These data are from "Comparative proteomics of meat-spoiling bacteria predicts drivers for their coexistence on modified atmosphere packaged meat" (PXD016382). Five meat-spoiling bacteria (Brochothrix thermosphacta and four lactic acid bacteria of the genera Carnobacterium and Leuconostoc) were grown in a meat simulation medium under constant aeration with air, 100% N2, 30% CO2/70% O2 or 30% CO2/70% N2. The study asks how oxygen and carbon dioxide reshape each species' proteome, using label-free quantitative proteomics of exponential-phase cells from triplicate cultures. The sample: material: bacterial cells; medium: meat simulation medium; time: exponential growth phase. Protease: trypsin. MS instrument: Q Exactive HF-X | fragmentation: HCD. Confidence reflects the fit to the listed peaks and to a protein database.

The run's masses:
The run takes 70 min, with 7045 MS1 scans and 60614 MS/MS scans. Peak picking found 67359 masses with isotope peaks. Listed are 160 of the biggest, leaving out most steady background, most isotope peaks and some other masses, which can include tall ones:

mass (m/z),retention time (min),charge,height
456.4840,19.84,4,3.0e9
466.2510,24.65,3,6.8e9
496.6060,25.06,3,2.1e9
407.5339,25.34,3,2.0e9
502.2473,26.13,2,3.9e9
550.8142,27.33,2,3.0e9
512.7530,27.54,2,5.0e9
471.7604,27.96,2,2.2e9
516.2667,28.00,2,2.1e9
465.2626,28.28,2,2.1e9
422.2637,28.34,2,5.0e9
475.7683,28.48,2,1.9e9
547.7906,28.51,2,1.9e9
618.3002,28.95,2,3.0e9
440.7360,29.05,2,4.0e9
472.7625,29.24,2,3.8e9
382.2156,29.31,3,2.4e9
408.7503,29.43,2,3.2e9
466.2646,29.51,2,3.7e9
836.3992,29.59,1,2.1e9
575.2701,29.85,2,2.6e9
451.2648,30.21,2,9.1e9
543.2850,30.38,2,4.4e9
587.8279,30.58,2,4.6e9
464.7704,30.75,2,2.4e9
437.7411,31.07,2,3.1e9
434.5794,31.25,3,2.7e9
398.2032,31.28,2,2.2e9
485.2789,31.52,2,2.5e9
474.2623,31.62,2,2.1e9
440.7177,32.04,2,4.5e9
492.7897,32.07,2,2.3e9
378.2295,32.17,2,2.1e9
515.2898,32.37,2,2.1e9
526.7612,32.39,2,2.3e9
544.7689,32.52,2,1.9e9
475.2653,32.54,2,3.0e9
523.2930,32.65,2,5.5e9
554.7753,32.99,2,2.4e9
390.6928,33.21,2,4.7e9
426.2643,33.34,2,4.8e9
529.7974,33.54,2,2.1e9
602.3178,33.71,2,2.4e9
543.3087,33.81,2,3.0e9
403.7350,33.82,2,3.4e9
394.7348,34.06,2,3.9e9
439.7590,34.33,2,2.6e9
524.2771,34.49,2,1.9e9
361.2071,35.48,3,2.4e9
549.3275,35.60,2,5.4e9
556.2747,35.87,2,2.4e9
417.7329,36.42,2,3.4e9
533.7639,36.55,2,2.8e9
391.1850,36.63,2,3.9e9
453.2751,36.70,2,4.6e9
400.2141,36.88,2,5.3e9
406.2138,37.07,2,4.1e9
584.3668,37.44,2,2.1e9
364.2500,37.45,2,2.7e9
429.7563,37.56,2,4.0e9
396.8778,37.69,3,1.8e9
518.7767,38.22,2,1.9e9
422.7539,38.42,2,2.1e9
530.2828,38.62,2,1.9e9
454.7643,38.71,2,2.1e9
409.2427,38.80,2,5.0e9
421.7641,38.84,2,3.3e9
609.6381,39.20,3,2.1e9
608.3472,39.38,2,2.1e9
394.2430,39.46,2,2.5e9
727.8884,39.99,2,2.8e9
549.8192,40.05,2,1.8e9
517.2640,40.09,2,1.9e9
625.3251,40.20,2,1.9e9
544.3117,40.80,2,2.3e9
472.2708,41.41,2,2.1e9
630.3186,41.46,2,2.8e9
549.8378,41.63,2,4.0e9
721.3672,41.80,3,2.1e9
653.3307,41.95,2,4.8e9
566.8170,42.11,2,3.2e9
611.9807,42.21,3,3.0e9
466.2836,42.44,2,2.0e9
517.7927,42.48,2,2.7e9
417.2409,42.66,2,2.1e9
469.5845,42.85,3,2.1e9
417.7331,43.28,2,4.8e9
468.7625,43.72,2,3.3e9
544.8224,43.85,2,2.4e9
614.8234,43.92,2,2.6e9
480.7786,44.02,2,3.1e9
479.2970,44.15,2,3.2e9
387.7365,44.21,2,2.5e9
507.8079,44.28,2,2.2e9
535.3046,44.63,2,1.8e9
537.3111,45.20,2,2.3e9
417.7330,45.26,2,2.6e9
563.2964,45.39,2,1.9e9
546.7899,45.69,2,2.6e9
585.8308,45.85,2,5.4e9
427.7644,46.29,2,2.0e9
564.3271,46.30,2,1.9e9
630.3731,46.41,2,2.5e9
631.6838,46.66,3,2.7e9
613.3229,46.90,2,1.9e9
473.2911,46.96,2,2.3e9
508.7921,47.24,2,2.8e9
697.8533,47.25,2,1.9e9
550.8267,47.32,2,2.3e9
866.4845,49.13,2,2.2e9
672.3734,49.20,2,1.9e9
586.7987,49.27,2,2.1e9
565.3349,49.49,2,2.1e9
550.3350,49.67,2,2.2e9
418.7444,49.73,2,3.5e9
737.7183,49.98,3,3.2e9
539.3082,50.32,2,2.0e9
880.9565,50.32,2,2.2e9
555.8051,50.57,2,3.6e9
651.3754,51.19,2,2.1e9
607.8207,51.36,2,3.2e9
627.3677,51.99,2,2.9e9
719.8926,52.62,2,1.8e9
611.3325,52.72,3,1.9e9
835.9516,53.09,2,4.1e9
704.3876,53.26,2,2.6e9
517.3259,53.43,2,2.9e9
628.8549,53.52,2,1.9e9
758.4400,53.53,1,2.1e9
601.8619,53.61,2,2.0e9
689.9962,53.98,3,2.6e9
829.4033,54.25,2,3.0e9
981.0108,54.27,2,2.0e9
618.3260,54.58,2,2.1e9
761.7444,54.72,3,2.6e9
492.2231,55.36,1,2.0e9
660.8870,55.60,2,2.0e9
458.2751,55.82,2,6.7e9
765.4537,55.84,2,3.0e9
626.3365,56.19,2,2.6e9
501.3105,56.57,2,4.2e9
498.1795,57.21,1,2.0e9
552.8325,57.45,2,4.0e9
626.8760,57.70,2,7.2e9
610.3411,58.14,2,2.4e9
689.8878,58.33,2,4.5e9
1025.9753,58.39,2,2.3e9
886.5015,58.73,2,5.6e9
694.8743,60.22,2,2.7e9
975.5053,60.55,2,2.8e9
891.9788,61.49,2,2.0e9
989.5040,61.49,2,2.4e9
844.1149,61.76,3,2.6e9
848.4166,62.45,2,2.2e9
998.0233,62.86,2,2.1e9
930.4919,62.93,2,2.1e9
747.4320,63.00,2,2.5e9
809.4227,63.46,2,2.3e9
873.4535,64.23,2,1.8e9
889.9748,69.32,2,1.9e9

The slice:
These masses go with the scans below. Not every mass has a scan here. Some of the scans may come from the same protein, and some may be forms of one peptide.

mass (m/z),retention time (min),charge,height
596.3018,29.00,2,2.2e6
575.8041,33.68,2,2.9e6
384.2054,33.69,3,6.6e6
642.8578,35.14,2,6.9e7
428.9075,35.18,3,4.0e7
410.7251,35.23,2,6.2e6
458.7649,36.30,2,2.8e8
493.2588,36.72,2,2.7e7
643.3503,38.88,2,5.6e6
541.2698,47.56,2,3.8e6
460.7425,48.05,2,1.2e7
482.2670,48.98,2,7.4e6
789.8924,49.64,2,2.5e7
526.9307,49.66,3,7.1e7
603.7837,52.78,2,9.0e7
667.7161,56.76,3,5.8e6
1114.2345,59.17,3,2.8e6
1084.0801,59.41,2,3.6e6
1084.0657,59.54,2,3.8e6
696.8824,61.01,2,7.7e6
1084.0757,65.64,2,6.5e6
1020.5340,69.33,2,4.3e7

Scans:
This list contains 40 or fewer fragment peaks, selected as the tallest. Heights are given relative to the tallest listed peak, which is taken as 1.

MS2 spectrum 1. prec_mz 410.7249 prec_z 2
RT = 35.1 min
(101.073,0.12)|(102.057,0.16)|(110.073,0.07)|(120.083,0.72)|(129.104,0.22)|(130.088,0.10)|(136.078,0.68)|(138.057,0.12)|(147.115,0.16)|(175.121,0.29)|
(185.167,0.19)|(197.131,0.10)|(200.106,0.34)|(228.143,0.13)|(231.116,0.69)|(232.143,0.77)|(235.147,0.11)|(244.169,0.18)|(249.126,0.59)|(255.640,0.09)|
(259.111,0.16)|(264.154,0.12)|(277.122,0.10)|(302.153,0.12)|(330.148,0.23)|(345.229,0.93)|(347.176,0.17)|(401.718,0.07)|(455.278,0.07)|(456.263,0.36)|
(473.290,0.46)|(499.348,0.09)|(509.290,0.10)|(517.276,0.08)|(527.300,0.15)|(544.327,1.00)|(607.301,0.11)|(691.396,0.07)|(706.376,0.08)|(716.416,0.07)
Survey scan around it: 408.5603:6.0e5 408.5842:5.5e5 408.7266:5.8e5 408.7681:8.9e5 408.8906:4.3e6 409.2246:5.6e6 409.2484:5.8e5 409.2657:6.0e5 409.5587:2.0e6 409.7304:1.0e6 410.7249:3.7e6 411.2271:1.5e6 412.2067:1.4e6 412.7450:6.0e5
Peptide: EFAQIGR (prob. 99%)
Fragment matches:
m/z 175.121: y1
m/z 232.143: y2
m/z 345.229: y3
m/z 473.290: y4
m/z 544.327: y5
m/z 691.396: y6
m/z 277.122: b2
m/z 455.278: y4-H2O
m/z 456.263: y4-NH3
m/z 527.300: y5-NH3
m/z 264.154: y5-NH3 2+
m/z 259.111: b2-H2O
m/z 330.148: b3-H2O
m/z 102.057: a1
m/z 249.126: a2
m/z 401.718: parent-H2O 2+
m/z 200.106: internal AQ
m/z 347.176: internal FAQ
m/z 101.073: immonium Q
m/z 120.083: immonium F

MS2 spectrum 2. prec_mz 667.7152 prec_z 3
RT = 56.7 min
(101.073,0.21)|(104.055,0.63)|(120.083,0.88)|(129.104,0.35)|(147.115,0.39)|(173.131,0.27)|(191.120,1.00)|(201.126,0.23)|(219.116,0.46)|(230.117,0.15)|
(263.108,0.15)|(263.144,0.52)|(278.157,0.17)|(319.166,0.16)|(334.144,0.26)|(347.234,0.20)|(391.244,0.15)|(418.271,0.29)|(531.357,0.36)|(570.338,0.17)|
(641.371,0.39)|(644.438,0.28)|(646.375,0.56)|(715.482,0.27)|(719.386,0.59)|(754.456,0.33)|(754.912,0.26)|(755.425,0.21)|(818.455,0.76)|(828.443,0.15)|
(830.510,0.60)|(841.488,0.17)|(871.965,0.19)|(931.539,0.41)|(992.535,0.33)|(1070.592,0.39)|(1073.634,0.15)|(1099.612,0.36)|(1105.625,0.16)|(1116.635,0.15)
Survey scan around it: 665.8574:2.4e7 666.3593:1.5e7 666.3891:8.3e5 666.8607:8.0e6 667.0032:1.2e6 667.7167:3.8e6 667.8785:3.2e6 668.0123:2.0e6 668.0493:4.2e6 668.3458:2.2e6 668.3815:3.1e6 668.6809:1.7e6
Peptide: KALEQALSTQIVDNVLMK (prob. 99%)
Fragment matches:
m/z 147.115: y1
m/z 278.157: y2
m/z 391.244: y3
m/z 719.386: y6
m/z 818.455: y7
m/z 931.539: y8
m/z 570.338: b5
m/z 641.371: b6
m/z 754.456: b7
m/z 841.488: b8
m/z 1070.592: b10
m/z 129.104: y1-H2O
m/z 101.073: immonium Q
m/z 104.055: immonium M

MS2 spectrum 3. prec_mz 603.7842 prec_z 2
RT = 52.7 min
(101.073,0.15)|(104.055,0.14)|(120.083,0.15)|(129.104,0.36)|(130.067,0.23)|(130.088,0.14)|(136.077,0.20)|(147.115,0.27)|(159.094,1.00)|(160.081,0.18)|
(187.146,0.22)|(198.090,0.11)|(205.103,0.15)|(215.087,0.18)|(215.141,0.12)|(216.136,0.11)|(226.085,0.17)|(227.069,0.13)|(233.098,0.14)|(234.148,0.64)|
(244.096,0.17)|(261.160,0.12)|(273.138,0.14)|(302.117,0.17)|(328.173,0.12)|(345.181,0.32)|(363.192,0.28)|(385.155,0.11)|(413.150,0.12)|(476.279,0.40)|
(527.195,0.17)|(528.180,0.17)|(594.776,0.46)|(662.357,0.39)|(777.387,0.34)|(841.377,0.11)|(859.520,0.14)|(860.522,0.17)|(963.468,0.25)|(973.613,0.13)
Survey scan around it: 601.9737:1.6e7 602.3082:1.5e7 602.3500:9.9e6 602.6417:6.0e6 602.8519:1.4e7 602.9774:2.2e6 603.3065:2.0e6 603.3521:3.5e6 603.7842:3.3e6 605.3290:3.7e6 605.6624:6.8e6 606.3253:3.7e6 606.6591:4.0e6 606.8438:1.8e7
Peptide: QDWDWLESK (prob. 99%)
Fragment matches:
m/z 147.115: y1
m/z 234.148: y2
m/z 363.192: y3
m/z 476.279: y4
m/z 662.357: y5
m/z 777.387: y6
m/z 963.468: y7
m/z 244.096: b2
m/z 129.104: y1-H2O
m/z 130.088: y1-NH3
m/z 216.136: y2-H2O
m/z 345.181: y3-H2O
m/z 226.085: b2-H2O
m/z 227.069: b2-NH3
m/z 413.150: b3-NH3
m/z 527.195: b4-H2O
m/z 528.180: b4-NH3
m/z 101.073: a1
m/z 594.776: parent-H2O 2+
m/z 302.117: internal DW
m/z 159.094: immonium W

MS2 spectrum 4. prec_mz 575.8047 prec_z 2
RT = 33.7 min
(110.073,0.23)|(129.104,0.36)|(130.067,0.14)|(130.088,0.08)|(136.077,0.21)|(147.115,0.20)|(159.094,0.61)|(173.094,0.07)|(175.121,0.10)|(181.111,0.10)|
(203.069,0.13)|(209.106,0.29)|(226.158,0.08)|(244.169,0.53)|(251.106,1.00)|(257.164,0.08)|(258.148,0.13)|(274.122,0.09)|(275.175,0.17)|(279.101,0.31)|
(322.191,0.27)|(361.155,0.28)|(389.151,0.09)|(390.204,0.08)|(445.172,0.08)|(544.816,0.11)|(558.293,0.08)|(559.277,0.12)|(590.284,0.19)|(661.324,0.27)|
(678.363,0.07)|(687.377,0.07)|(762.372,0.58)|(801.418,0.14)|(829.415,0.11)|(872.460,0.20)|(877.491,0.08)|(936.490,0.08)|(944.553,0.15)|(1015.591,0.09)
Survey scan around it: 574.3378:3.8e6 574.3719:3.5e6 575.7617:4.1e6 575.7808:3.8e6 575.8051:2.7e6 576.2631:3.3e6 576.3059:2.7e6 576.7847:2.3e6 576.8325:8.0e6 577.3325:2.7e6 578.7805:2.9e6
Peptide: TAERLEEFR (prob. 60%)
Fragment matches:
m/z 175.121: y1
m/z 322.191: y2
m/z 173.094: b2
m/z 829.415: b7

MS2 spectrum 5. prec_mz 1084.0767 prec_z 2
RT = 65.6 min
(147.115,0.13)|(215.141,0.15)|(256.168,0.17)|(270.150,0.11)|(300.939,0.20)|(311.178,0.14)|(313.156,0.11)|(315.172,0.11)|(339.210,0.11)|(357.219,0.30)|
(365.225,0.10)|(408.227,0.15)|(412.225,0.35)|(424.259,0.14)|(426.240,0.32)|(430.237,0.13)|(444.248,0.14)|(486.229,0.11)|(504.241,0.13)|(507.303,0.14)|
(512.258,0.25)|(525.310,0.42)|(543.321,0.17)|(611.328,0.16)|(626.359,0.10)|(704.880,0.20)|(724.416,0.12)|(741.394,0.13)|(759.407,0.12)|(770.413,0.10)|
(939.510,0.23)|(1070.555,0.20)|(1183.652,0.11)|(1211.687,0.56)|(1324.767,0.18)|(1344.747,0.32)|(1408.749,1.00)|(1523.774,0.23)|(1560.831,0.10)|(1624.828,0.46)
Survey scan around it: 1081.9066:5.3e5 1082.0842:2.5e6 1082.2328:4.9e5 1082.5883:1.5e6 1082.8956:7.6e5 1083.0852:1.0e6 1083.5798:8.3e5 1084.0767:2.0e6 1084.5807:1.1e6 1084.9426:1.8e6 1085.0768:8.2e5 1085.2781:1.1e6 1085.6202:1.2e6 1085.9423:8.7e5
Peptide: AAITSVTDPQLMSQLVM(ox)AFK (prob. 99%)
Fragment matches:
m/z 147.115: y1
m/z 365.225: y3
m/z 512.258: y4
m/z 611.328: y5
m/z 724.416: y6
m/z 939.510: y8
m/z 1070.555: y9
m/z 1408.749: y12
m/z 704.880: y12 2+
m/z 1523.774: y13
m/z 1624.828: y14
m/z 256.168: b3
m/z 357.219: b4
m/z 444.248: b5
m/z 543.321: b6
m/z 759.407: b8
m/z 1344.747: y12-CH4SO
m/z 1560.831: y14-CH4SO
m/z 339.210: b4-H2O
m/z 426.240: b5-H2O
m/z 525.310: b6-H2O
m/z 626.359: b7-H2O
m/z 741.394: b8-H2O
m/z 215.141: internal IT

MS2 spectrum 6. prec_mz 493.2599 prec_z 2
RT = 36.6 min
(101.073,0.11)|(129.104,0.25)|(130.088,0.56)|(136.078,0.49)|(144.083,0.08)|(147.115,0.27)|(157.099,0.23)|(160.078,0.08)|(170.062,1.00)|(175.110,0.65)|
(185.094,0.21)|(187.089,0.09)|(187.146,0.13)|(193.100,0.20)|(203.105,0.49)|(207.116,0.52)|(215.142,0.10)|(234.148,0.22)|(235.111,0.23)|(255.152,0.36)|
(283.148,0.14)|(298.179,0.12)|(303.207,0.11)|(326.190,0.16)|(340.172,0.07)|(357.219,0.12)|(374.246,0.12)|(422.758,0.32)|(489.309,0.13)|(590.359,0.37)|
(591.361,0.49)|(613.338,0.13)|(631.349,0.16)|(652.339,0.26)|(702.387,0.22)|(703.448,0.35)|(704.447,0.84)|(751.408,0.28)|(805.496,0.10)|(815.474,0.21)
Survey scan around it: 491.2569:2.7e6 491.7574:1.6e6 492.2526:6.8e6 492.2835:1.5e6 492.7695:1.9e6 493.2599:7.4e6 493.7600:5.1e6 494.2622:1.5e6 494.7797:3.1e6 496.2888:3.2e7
Peptide: AYVFQETK (prob. 90%)
Fragment matches:
m/z 147.115: y1
m/z 652.339: y5
m/z 751.408: y6
m/z 235.111: b2
m/z 130.088: y1-NH3
m/z 207.116: a2
m/z 136.078: immonium Y

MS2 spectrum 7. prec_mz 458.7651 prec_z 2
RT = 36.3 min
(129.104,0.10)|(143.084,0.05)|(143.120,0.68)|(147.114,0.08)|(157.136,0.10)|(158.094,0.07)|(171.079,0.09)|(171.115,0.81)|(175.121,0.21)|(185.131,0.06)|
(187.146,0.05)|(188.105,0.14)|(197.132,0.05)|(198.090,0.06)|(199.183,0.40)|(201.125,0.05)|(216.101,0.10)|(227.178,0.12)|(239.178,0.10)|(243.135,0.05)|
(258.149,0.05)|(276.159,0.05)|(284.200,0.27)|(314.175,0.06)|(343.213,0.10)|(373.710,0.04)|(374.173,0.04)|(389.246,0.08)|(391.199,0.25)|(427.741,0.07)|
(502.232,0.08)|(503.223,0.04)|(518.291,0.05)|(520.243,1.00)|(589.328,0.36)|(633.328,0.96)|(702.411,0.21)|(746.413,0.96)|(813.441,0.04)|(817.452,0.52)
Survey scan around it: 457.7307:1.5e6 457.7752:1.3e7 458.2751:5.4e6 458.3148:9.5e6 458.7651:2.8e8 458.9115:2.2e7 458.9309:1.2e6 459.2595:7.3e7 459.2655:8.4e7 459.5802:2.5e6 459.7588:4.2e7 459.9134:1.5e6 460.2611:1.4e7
Peptide: VALIESER (prob. 99%)
Fragment matches:
m/z 175.121: y1
m/z 391.199: y3
m/z 520.243: y4
m/z 633.328: y5
m/z 746.413: y6
m/z 373.710: y6 2+
m/z 817.452: y7
m/z 171.115: b2
m/z 284.200: b3
m/z 158.094: y1-NH3
m/z 374.173: y3-NH3
m/z 502.232: y4-H2O
m/z 143.120: a2
m/z 157.136: internal AL-CO
m/z 185.131: internal AL
m/z 199.183: internal LI-CO
m/z 227.178: internal LI
m/z 243.135: internal IE

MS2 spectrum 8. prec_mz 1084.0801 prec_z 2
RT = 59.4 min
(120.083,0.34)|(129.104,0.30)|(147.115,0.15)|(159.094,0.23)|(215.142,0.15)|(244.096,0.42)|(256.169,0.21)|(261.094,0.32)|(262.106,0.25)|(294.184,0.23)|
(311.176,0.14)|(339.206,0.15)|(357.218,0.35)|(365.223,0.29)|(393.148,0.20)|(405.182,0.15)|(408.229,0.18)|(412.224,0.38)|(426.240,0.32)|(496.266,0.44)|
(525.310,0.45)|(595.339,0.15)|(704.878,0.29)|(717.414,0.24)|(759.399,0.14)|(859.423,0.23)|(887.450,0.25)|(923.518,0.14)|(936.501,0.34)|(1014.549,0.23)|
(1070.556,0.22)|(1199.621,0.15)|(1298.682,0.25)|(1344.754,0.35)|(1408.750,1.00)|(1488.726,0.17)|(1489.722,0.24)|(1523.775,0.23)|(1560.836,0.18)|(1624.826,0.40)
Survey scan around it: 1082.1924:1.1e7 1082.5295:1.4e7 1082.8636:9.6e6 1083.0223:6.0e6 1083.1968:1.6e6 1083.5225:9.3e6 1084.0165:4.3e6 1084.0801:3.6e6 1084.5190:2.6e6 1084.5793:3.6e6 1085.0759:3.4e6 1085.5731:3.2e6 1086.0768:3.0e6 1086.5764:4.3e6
The same precursor as scan 5, but 6 min earlier. A modification may sit on another residue here, which would move the fragments between the two sites. The peaks in common include scan 5's b8, y1, y3, y9, y12, y12 2+, y13 and y14.
Peptide: AAITSVTDPQLM(ox)SQLVMAFK (prob. 99%)
Fragment matches:
m/z 147.115: y1
m/z 294.184: y2
m/z 365.223: y3
m/z 496.266: y4
m/z 595.339: y5
m/z 923.518: y8
m/z 1070.556: y9
m/z 1408.750: y12
m/z 704.878: y12 2+
m/z 1523.775: y13
m/z 1624.826: y14
m/z 256.169: b3
m/z 357.218: b4
m/z 759.399: b8
m/z 129.104: y1-H2O
m/z 1344.754: y12-CH4SO
m/z 1560.836: y14-CH4SO
m/z 339.206: b4-H2O
m/z 426.240: b5-H2O
m/z 525.310: b6-H2O
m/z 215.142: internal IT
m/z 120.083: immonium F

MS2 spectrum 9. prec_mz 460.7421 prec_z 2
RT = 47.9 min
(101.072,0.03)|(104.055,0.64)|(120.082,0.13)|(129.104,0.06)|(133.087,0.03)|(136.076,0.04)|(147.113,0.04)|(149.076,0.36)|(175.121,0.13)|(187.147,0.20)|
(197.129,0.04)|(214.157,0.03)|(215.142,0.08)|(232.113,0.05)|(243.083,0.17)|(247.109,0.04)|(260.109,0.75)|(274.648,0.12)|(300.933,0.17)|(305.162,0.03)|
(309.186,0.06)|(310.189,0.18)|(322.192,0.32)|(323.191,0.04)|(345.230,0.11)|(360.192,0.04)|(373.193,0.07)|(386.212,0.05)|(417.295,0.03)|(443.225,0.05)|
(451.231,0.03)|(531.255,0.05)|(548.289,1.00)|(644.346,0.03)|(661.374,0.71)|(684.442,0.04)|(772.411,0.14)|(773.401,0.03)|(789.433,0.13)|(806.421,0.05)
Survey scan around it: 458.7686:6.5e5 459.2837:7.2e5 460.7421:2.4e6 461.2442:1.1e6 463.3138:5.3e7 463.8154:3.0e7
Peptide: MQLPEFR (prob. 99%)
Fragment matches:
m/z 175.121: y1
m/z 322.192: y2
m/z 451.231: y3
m/z 548.289: y4
m/z 274.648: y4 2+
m/z 661.374: y5
m/z 789.433: y6
m/z 260.109: b2
m/z 373.193: b3
m/z 305.162: y2-NH3
m/z 531.255: y4-NH3
m/z 644.346: y5-NH3
m/z 772.411: y6-NH3
m/z 386.212: y6-H2O 2+
m/z 243.083: b2-NH3
m/z 232.113: a2
m/z 101.072: immonium Q
m/z 104.055: immonium M
m/z 120.082: immonium F

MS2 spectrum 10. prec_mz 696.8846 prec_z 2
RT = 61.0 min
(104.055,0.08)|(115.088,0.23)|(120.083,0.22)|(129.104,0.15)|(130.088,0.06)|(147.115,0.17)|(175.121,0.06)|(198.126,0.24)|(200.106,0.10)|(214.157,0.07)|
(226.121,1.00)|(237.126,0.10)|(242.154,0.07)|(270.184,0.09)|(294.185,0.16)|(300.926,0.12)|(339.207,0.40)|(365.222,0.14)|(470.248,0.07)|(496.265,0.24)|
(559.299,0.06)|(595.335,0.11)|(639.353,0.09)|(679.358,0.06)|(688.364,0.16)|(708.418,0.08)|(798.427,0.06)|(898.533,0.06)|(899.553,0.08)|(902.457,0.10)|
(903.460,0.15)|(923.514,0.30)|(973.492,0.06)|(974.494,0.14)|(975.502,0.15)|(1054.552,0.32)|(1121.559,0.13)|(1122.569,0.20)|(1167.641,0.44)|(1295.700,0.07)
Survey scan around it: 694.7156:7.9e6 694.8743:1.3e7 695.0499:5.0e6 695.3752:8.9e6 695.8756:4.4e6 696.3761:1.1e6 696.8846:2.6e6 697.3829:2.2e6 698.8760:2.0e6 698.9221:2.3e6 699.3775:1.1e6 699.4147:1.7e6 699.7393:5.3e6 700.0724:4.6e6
Compared with scan 8, this peptide measures about 774.39 Da lighter. The peaks in common include that scan's y1, y2, y3, y4, y5 and y8.
Peptide: PQLMSQLVMAFK (prob. 99%)
Fragment matches:
m/z 147.115: y1
m/z 294.185: y2
m/z 365.222: y3
m/z 496.265: y4
m/z 595.335: y5
m/z 708.418: y6
m/z 923.514: y8
m/z 1054.552: y9
m/z 1167.641: y10
m/z 1295.700: y11
m/z 226.121: b2
m/z 339.207: b3
m/z 470.248: b4
m/z 798.427: b7
m/z 129.104: y1-H2O
m/z 130.088: y1-NH3
m/z 639.353: y11-H2O 2+
m/z 198.126: a2
m/z 688.364: parent-NH3 2+
m/z 214.157: internal QL-CO
m/z 242.154: internal QL
m/z 104.055: immonium M
m/z 120.083: immonium F

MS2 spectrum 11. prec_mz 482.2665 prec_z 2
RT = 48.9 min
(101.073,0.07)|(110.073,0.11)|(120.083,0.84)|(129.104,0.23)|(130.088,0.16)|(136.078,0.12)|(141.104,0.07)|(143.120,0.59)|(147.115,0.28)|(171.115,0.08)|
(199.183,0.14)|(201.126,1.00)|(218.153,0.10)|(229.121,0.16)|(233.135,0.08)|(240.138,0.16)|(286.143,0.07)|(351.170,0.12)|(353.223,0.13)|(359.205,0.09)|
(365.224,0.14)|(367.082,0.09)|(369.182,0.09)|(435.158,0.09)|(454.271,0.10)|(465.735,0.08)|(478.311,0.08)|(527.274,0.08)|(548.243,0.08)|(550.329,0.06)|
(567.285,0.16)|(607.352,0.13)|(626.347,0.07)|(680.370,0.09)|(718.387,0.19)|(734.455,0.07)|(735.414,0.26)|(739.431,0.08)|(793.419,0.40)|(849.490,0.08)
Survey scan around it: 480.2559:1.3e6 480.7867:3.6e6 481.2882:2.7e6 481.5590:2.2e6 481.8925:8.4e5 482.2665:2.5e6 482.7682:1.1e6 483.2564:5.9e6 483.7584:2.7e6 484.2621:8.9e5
Peptide: DIQEIFAK (prob. 99%)
Fragment matches:
m/z 147.115: y1
m/z 218.153: y2
m/z 365.224: y3
m/z 478.311: y4
m/z 607.352: y5
m/z 735.414: y6
m/z 229.121: b2
m/z 129.104: y1-H2O
m/z 130.088: y1-NH3
m/z 718.387: y6-NH3
m/z 359.205: y6-H2O 2+
m/z 201.126: a2
m/z 101.073: immonium Q
m/z 120.083: immonium F

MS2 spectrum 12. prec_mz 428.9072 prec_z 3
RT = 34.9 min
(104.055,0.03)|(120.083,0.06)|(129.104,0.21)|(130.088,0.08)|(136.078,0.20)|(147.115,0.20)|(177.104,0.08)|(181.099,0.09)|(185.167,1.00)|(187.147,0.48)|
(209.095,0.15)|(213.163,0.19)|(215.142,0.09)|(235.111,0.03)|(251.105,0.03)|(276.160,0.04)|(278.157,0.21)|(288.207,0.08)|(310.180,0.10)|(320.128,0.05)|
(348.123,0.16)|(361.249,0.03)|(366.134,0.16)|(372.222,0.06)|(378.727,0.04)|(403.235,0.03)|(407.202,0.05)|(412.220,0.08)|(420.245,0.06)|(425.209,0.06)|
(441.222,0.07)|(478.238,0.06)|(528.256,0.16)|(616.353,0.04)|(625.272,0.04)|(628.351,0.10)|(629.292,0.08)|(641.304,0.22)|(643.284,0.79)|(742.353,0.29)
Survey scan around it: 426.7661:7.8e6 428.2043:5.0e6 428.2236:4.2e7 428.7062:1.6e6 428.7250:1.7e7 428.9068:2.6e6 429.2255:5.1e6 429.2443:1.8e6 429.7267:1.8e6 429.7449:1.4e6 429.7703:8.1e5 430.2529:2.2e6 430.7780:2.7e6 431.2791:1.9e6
Peptide: NSDVIKPQDLR (prob. 90%)
Fragment matches:
m/z 288.207: y2
m/z 403.235: y3
m/z 628.351: y5
m/z 378.727: y6 2+

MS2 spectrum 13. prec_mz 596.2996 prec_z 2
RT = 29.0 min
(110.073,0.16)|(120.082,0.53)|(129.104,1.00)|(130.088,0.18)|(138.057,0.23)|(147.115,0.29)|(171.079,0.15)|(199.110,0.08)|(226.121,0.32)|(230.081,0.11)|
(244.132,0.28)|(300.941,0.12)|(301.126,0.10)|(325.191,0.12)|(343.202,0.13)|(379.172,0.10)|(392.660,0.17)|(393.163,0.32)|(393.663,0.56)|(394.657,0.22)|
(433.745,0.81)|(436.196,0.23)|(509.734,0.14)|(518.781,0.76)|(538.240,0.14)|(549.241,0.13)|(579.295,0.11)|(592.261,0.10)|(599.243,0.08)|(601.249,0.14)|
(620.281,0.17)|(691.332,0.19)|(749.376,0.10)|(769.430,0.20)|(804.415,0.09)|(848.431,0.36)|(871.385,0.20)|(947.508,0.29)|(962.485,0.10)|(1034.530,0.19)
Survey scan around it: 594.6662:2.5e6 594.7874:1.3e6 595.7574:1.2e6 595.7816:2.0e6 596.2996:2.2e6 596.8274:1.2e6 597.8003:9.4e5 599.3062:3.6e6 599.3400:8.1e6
Peptide: unidentified

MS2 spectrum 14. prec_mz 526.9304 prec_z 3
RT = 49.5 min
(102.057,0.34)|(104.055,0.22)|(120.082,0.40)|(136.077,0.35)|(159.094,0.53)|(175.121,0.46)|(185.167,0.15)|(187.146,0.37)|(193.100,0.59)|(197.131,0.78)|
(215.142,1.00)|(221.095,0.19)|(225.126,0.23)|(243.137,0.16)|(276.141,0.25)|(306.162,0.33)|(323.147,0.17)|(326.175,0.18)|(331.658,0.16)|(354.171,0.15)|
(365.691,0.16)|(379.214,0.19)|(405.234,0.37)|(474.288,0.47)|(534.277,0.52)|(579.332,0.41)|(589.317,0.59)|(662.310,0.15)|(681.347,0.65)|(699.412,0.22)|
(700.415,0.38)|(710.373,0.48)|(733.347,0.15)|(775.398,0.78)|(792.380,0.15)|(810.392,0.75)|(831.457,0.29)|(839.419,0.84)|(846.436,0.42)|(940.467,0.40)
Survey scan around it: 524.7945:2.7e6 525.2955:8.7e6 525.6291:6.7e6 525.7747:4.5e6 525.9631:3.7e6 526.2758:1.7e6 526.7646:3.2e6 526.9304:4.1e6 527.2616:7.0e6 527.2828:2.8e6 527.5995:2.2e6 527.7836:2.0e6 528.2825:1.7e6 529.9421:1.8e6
Peptide: NPHGQQAAWDWLR (prob. 99%)
Fragment matches:
m/z 175.121: y1
m/z 474.288: y3
m/z 589.317: y4
m/z 775.398: y5
m/z 846.436: y6
m/z 662.310: b6
m/z 331.658: b6 2+
m/z 733.347: b7
m/z 323.147: b6-NH3 2+
m/z 159.094: immonium W
Looks chimeric with: LTEMSLGFR, charge 2, m/z 527.28; its peaks: b2 215.142, y3 379.214, y5 579.332, y6 710.373, y7 839.419, y8 940.467

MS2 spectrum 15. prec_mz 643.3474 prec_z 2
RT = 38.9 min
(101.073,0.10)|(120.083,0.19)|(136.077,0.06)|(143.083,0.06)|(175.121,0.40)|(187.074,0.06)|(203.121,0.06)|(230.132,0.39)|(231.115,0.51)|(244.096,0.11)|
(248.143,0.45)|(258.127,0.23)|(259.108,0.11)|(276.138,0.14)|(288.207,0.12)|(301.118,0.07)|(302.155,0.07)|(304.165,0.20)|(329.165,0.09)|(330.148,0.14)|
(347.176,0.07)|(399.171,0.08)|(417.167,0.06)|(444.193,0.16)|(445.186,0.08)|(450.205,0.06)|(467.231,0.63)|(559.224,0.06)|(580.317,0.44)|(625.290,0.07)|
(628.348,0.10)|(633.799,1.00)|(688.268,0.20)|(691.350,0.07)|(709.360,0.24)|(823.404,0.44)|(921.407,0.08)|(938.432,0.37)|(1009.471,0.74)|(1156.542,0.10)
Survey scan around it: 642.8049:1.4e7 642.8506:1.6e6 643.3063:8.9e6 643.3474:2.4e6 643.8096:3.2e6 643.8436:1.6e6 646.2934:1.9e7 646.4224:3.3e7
Peptide: N(deam)SDVIKPQDLR (prob. 30%)
Fragment matches:
m/z 175.121: y1
m/z 288.207: y2
m/z 628.348: y5
m/z 417.167: b4

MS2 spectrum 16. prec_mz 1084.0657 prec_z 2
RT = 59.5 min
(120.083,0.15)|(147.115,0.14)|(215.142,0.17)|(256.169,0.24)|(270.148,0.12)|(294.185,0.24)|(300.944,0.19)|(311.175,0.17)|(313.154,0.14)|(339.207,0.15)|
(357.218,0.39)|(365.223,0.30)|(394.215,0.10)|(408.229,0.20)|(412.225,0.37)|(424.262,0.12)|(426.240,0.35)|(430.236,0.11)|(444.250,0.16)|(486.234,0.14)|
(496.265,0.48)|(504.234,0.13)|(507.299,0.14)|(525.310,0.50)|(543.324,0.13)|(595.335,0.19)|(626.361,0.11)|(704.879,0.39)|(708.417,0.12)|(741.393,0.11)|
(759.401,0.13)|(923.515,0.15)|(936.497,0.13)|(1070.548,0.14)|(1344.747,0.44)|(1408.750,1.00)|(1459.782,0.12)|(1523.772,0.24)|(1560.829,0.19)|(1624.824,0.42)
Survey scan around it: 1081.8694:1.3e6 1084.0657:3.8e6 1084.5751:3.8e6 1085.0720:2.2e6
Same precursor as scan 5, but 6 min earlier. A modification may sit on another residue here, which would move the fragments between the two sites. Shared peaks include that scan's b8, y1, y3, y9, y12, y12 2+, y13 and y14.
Peptide: AAITSVTDPQLM(ox)SQLVMAFK (prob. 90%)
Fragment matches:
m/z 147.115: y1
m/z 294.185: y2
m/z 365.223: y3
m/z 496.265: y4
m/z 595.335: y5
m/z 708.417: y6
m/z 923.515: y8
m/z 1070.548: y9
m/z 1408.750: y12
m/z 704.879: y12 2+
m/z 1523.772: y13
m/z 1624.824: y14
m/z 256.169: b3
m/z 357.218: b4
m/z 444.250: b5
m/z 543.324: b6
m/z 759.401: b8
m/z 1344.747: y12-CH4SO
m/z 1459.782: y13-CH4SO
m/z 1560.829: y14-CH4SO
m/z 339.207: b4-H2O
m/z 426.240: b5-H2O
m/z 525.310: b6-H2O
m/z 626.361: b7-H2O
m/z 741.393: b8-H2O
m/z 215.142: internal IT
m/z 120.083: immonium F

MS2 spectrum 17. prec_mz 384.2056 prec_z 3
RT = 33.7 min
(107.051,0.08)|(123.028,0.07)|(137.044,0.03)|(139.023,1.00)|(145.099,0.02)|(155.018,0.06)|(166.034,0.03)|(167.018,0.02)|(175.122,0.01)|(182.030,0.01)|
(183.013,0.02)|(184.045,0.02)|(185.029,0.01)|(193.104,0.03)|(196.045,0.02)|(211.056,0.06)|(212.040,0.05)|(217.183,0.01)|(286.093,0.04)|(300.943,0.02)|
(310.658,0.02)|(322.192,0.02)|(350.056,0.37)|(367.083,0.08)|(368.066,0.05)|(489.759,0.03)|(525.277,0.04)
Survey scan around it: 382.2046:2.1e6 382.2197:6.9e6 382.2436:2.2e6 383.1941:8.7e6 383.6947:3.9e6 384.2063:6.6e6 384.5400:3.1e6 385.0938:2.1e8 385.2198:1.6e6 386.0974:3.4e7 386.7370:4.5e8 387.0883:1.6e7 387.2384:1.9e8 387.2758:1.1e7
Peptide: TAERLEEFR (prob. 90%)
Fragment matches:
m/z 175.122: y1
m/z 322.192: y2
m/z 489.759: y7 2+
m/z 525.277: y8 2+
m/z 145.099: a2

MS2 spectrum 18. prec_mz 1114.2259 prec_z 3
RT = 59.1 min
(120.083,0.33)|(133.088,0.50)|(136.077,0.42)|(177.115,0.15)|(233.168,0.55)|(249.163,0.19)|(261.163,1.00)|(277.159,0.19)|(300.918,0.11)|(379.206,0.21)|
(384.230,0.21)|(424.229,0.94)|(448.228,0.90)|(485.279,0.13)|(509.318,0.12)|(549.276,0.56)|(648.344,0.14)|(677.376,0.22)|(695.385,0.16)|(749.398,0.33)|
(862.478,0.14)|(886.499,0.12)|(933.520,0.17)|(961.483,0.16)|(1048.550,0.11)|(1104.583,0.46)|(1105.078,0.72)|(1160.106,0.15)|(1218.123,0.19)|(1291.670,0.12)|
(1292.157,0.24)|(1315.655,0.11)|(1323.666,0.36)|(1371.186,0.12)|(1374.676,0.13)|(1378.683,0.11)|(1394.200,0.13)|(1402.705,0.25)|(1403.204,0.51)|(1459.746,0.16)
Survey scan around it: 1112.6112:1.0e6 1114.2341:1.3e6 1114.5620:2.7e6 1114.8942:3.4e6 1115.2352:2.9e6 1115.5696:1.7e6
Peptide: none found

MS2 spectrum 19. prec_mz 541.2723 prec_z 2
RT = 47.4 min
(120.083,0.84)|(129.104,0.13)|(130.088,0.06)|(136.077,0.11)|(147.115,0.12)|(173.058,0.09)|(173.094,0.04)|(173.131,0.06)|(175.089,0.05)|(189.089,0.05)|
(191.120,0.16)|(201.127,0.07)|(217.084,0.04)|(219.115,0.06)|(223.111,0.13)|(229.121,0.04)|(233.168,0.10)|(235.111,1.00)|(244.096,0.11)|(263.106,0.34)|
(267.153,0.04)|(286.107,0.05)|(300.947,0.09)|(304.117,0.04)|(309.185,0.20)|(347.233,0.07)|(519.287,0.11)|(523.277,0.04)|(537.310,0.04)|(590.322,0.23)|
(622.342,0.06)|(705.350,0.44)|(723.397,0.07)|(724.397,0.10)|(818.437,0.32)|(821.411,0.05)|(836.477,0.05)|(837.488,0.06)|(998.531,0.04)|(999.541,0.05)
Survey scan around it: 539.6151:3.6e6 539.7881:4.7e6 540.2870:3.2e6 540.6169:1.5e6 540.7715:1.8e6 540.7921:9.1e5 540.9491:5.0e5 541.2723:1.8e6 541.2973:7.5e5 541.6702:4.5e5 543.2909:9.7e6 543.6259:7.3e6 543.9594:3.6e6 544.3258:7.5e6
Peptide: DFLDAGDSIK at M+1 (prob. 99%)
Fragment matches:
m/z 147.115: y1
m/z 347.233: y3
m/z 519.287: y5
m/z 590.322: y6
m/z 705.350: y7
m/z 818.437: y8
m/z 263.106: b2
m/z 129.104: y1-H2O
m/z 130.088: y1-NH3
m/z 235.111: a2
m/z 173.058: internal GD
m/z 173.131: internal SI-CO
m/z 201.127: internal SI
m/z 229.121: internal LD
m/z 244.096: internal DAG
m/z 120.083: immonium F

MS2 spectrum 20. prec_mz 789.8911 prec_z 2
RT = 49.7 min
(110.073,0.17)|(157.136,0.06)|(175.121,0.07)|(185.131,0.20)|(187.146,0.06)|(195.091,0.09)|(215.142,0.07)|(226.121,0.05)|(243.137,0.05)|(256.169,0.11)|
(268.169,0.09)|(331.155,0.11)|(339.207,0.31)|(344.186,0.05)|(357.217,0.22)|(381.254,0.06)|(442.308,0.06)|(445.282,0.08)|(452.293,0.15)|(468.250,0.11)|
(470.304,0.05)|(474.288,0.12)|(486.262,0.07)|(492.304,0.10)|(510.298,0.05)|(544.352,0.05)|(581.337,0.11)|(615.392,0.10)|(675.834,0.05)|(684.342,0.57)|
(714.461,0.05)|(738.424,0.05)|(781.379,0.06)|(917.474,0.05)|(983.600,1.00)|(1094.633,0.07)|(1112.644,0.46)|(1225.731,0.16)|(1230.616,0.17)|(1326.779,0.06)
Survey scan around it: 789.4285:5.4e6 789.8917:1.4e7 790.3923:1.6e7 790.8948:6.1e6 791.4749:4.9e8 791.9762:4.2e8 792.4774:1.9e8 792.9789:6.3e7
Peptide: NPHGQQAAWDWLR (prob. 90%)
Fragment matches:
m/z 175.121: y1
m/z 474.288: y3
m/z 917.474: y7
m/z 1230.616: y10
m/z 684.342: y11 2+
m/z 675.834: y11-NH3 2+
m/z 331.155: b3-H2O
m/z 781.379: parent-NH3 2+
m/z 110.073: immonium H

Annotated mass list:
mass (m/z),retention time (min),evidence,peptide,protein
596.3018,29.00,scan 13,not assigned,-
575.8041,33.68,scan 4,TAERLEEFR (uncertain),"Aminopeptidase (A0A9Q3SUZ0), if the peptide is right"
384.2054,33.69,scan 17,TAERLEEFR,Aminopeptidase (A0A9Q3SUZ0)
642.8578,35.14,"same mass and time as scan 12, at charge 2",NSDVIKPQDLR,Aminopeptidase (A0A9Q3SUZ0)
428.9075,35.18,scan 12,NSDVIKPQDLR,Aminopeptidase (A0A9Q3SUZ0)
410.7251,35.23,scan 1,EFAQIGR,MerR family transcriptional regulator (A0A9Q3SX68)
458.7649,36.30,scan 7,VALIESER,Aminopeptidase (A0A9Q3SUZ0)
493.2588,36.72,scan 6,AYVFQETK,Phage protein (A0A9Q3XUI1)
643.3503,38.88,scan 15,N(deam)SDVIKPQDLR (only a guess),"Aminopeptidase (A0A9Q3SUZ0), if the peptide is right"
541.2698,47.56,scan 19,DFLDAGDSIK at M+1,MerR family transcriptional regulator (A0A9Q3SX68)
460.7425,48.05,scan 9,MQLPEFR,Phage protein (A0A9Q3XUI1)
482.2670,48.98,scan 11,DIQEIFAK,MerR family transcriptional regulator (A0A9Q3SX68)
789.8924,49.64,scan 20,NPHGQQAAWDWLR,Aminopeptidase (A0A9Q3SUZ0)
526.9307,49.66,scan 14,NPHGQQAAWDWLR,Aminopeptidase (A0A9Q3SUZ0)
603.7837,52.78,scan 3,QDWDWLESK,Aminopeptidase (A0A9Q3SUZ0)
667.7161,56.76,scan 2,KALEQALSTQIVDNVLMK,Phage protein (A0A9Q3XUI1)
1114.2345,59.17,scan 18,not assigned,-
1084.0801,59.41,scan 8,AAITSVTDPQLM(ox)SQLVMAFK,Aminopeptidase (A0A9Q3SUZ0)
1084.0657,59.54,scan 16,AAITSVTDPQLM(ox)SQLVMAFK,Aminopeptidase (A0A9Q3SUZ0)
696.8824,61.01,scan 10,PQLMSQLVMAFK,Aminopeptidase (A0A9Q3SUZ0)
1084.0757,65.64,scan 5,AAITSVTDPQLMSQLVM(ox)AFK,Aminopeptidase (A0A9Q3SUZ0)
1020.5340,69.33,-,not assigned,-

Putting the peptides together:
- Scans 1, 11 and 19: 3 peptides of MerR family transcriptional regulator (C122C_0339, A0A9Q3SX68). These scans cover residues 63-80 and 102-108 of its 111 residues.
- Scans 2, 6 and 9: 3 peptides of Phage protein (C122C_1586, A0A9Q3XUI1). These scans cover residues 1-33 of its 101 residues.
- Scans 3, 5, 7, 8, 10, 12, 14, 16, 17 and 20: 7 peptides of Aminopeptidase (KIJ12_03465, A0A9Q3SUZ0). These scans cover residues 710-740, 749-770, 790-798 and 825-832 of its 843 residues. Scans 4 and 15 may belong here too.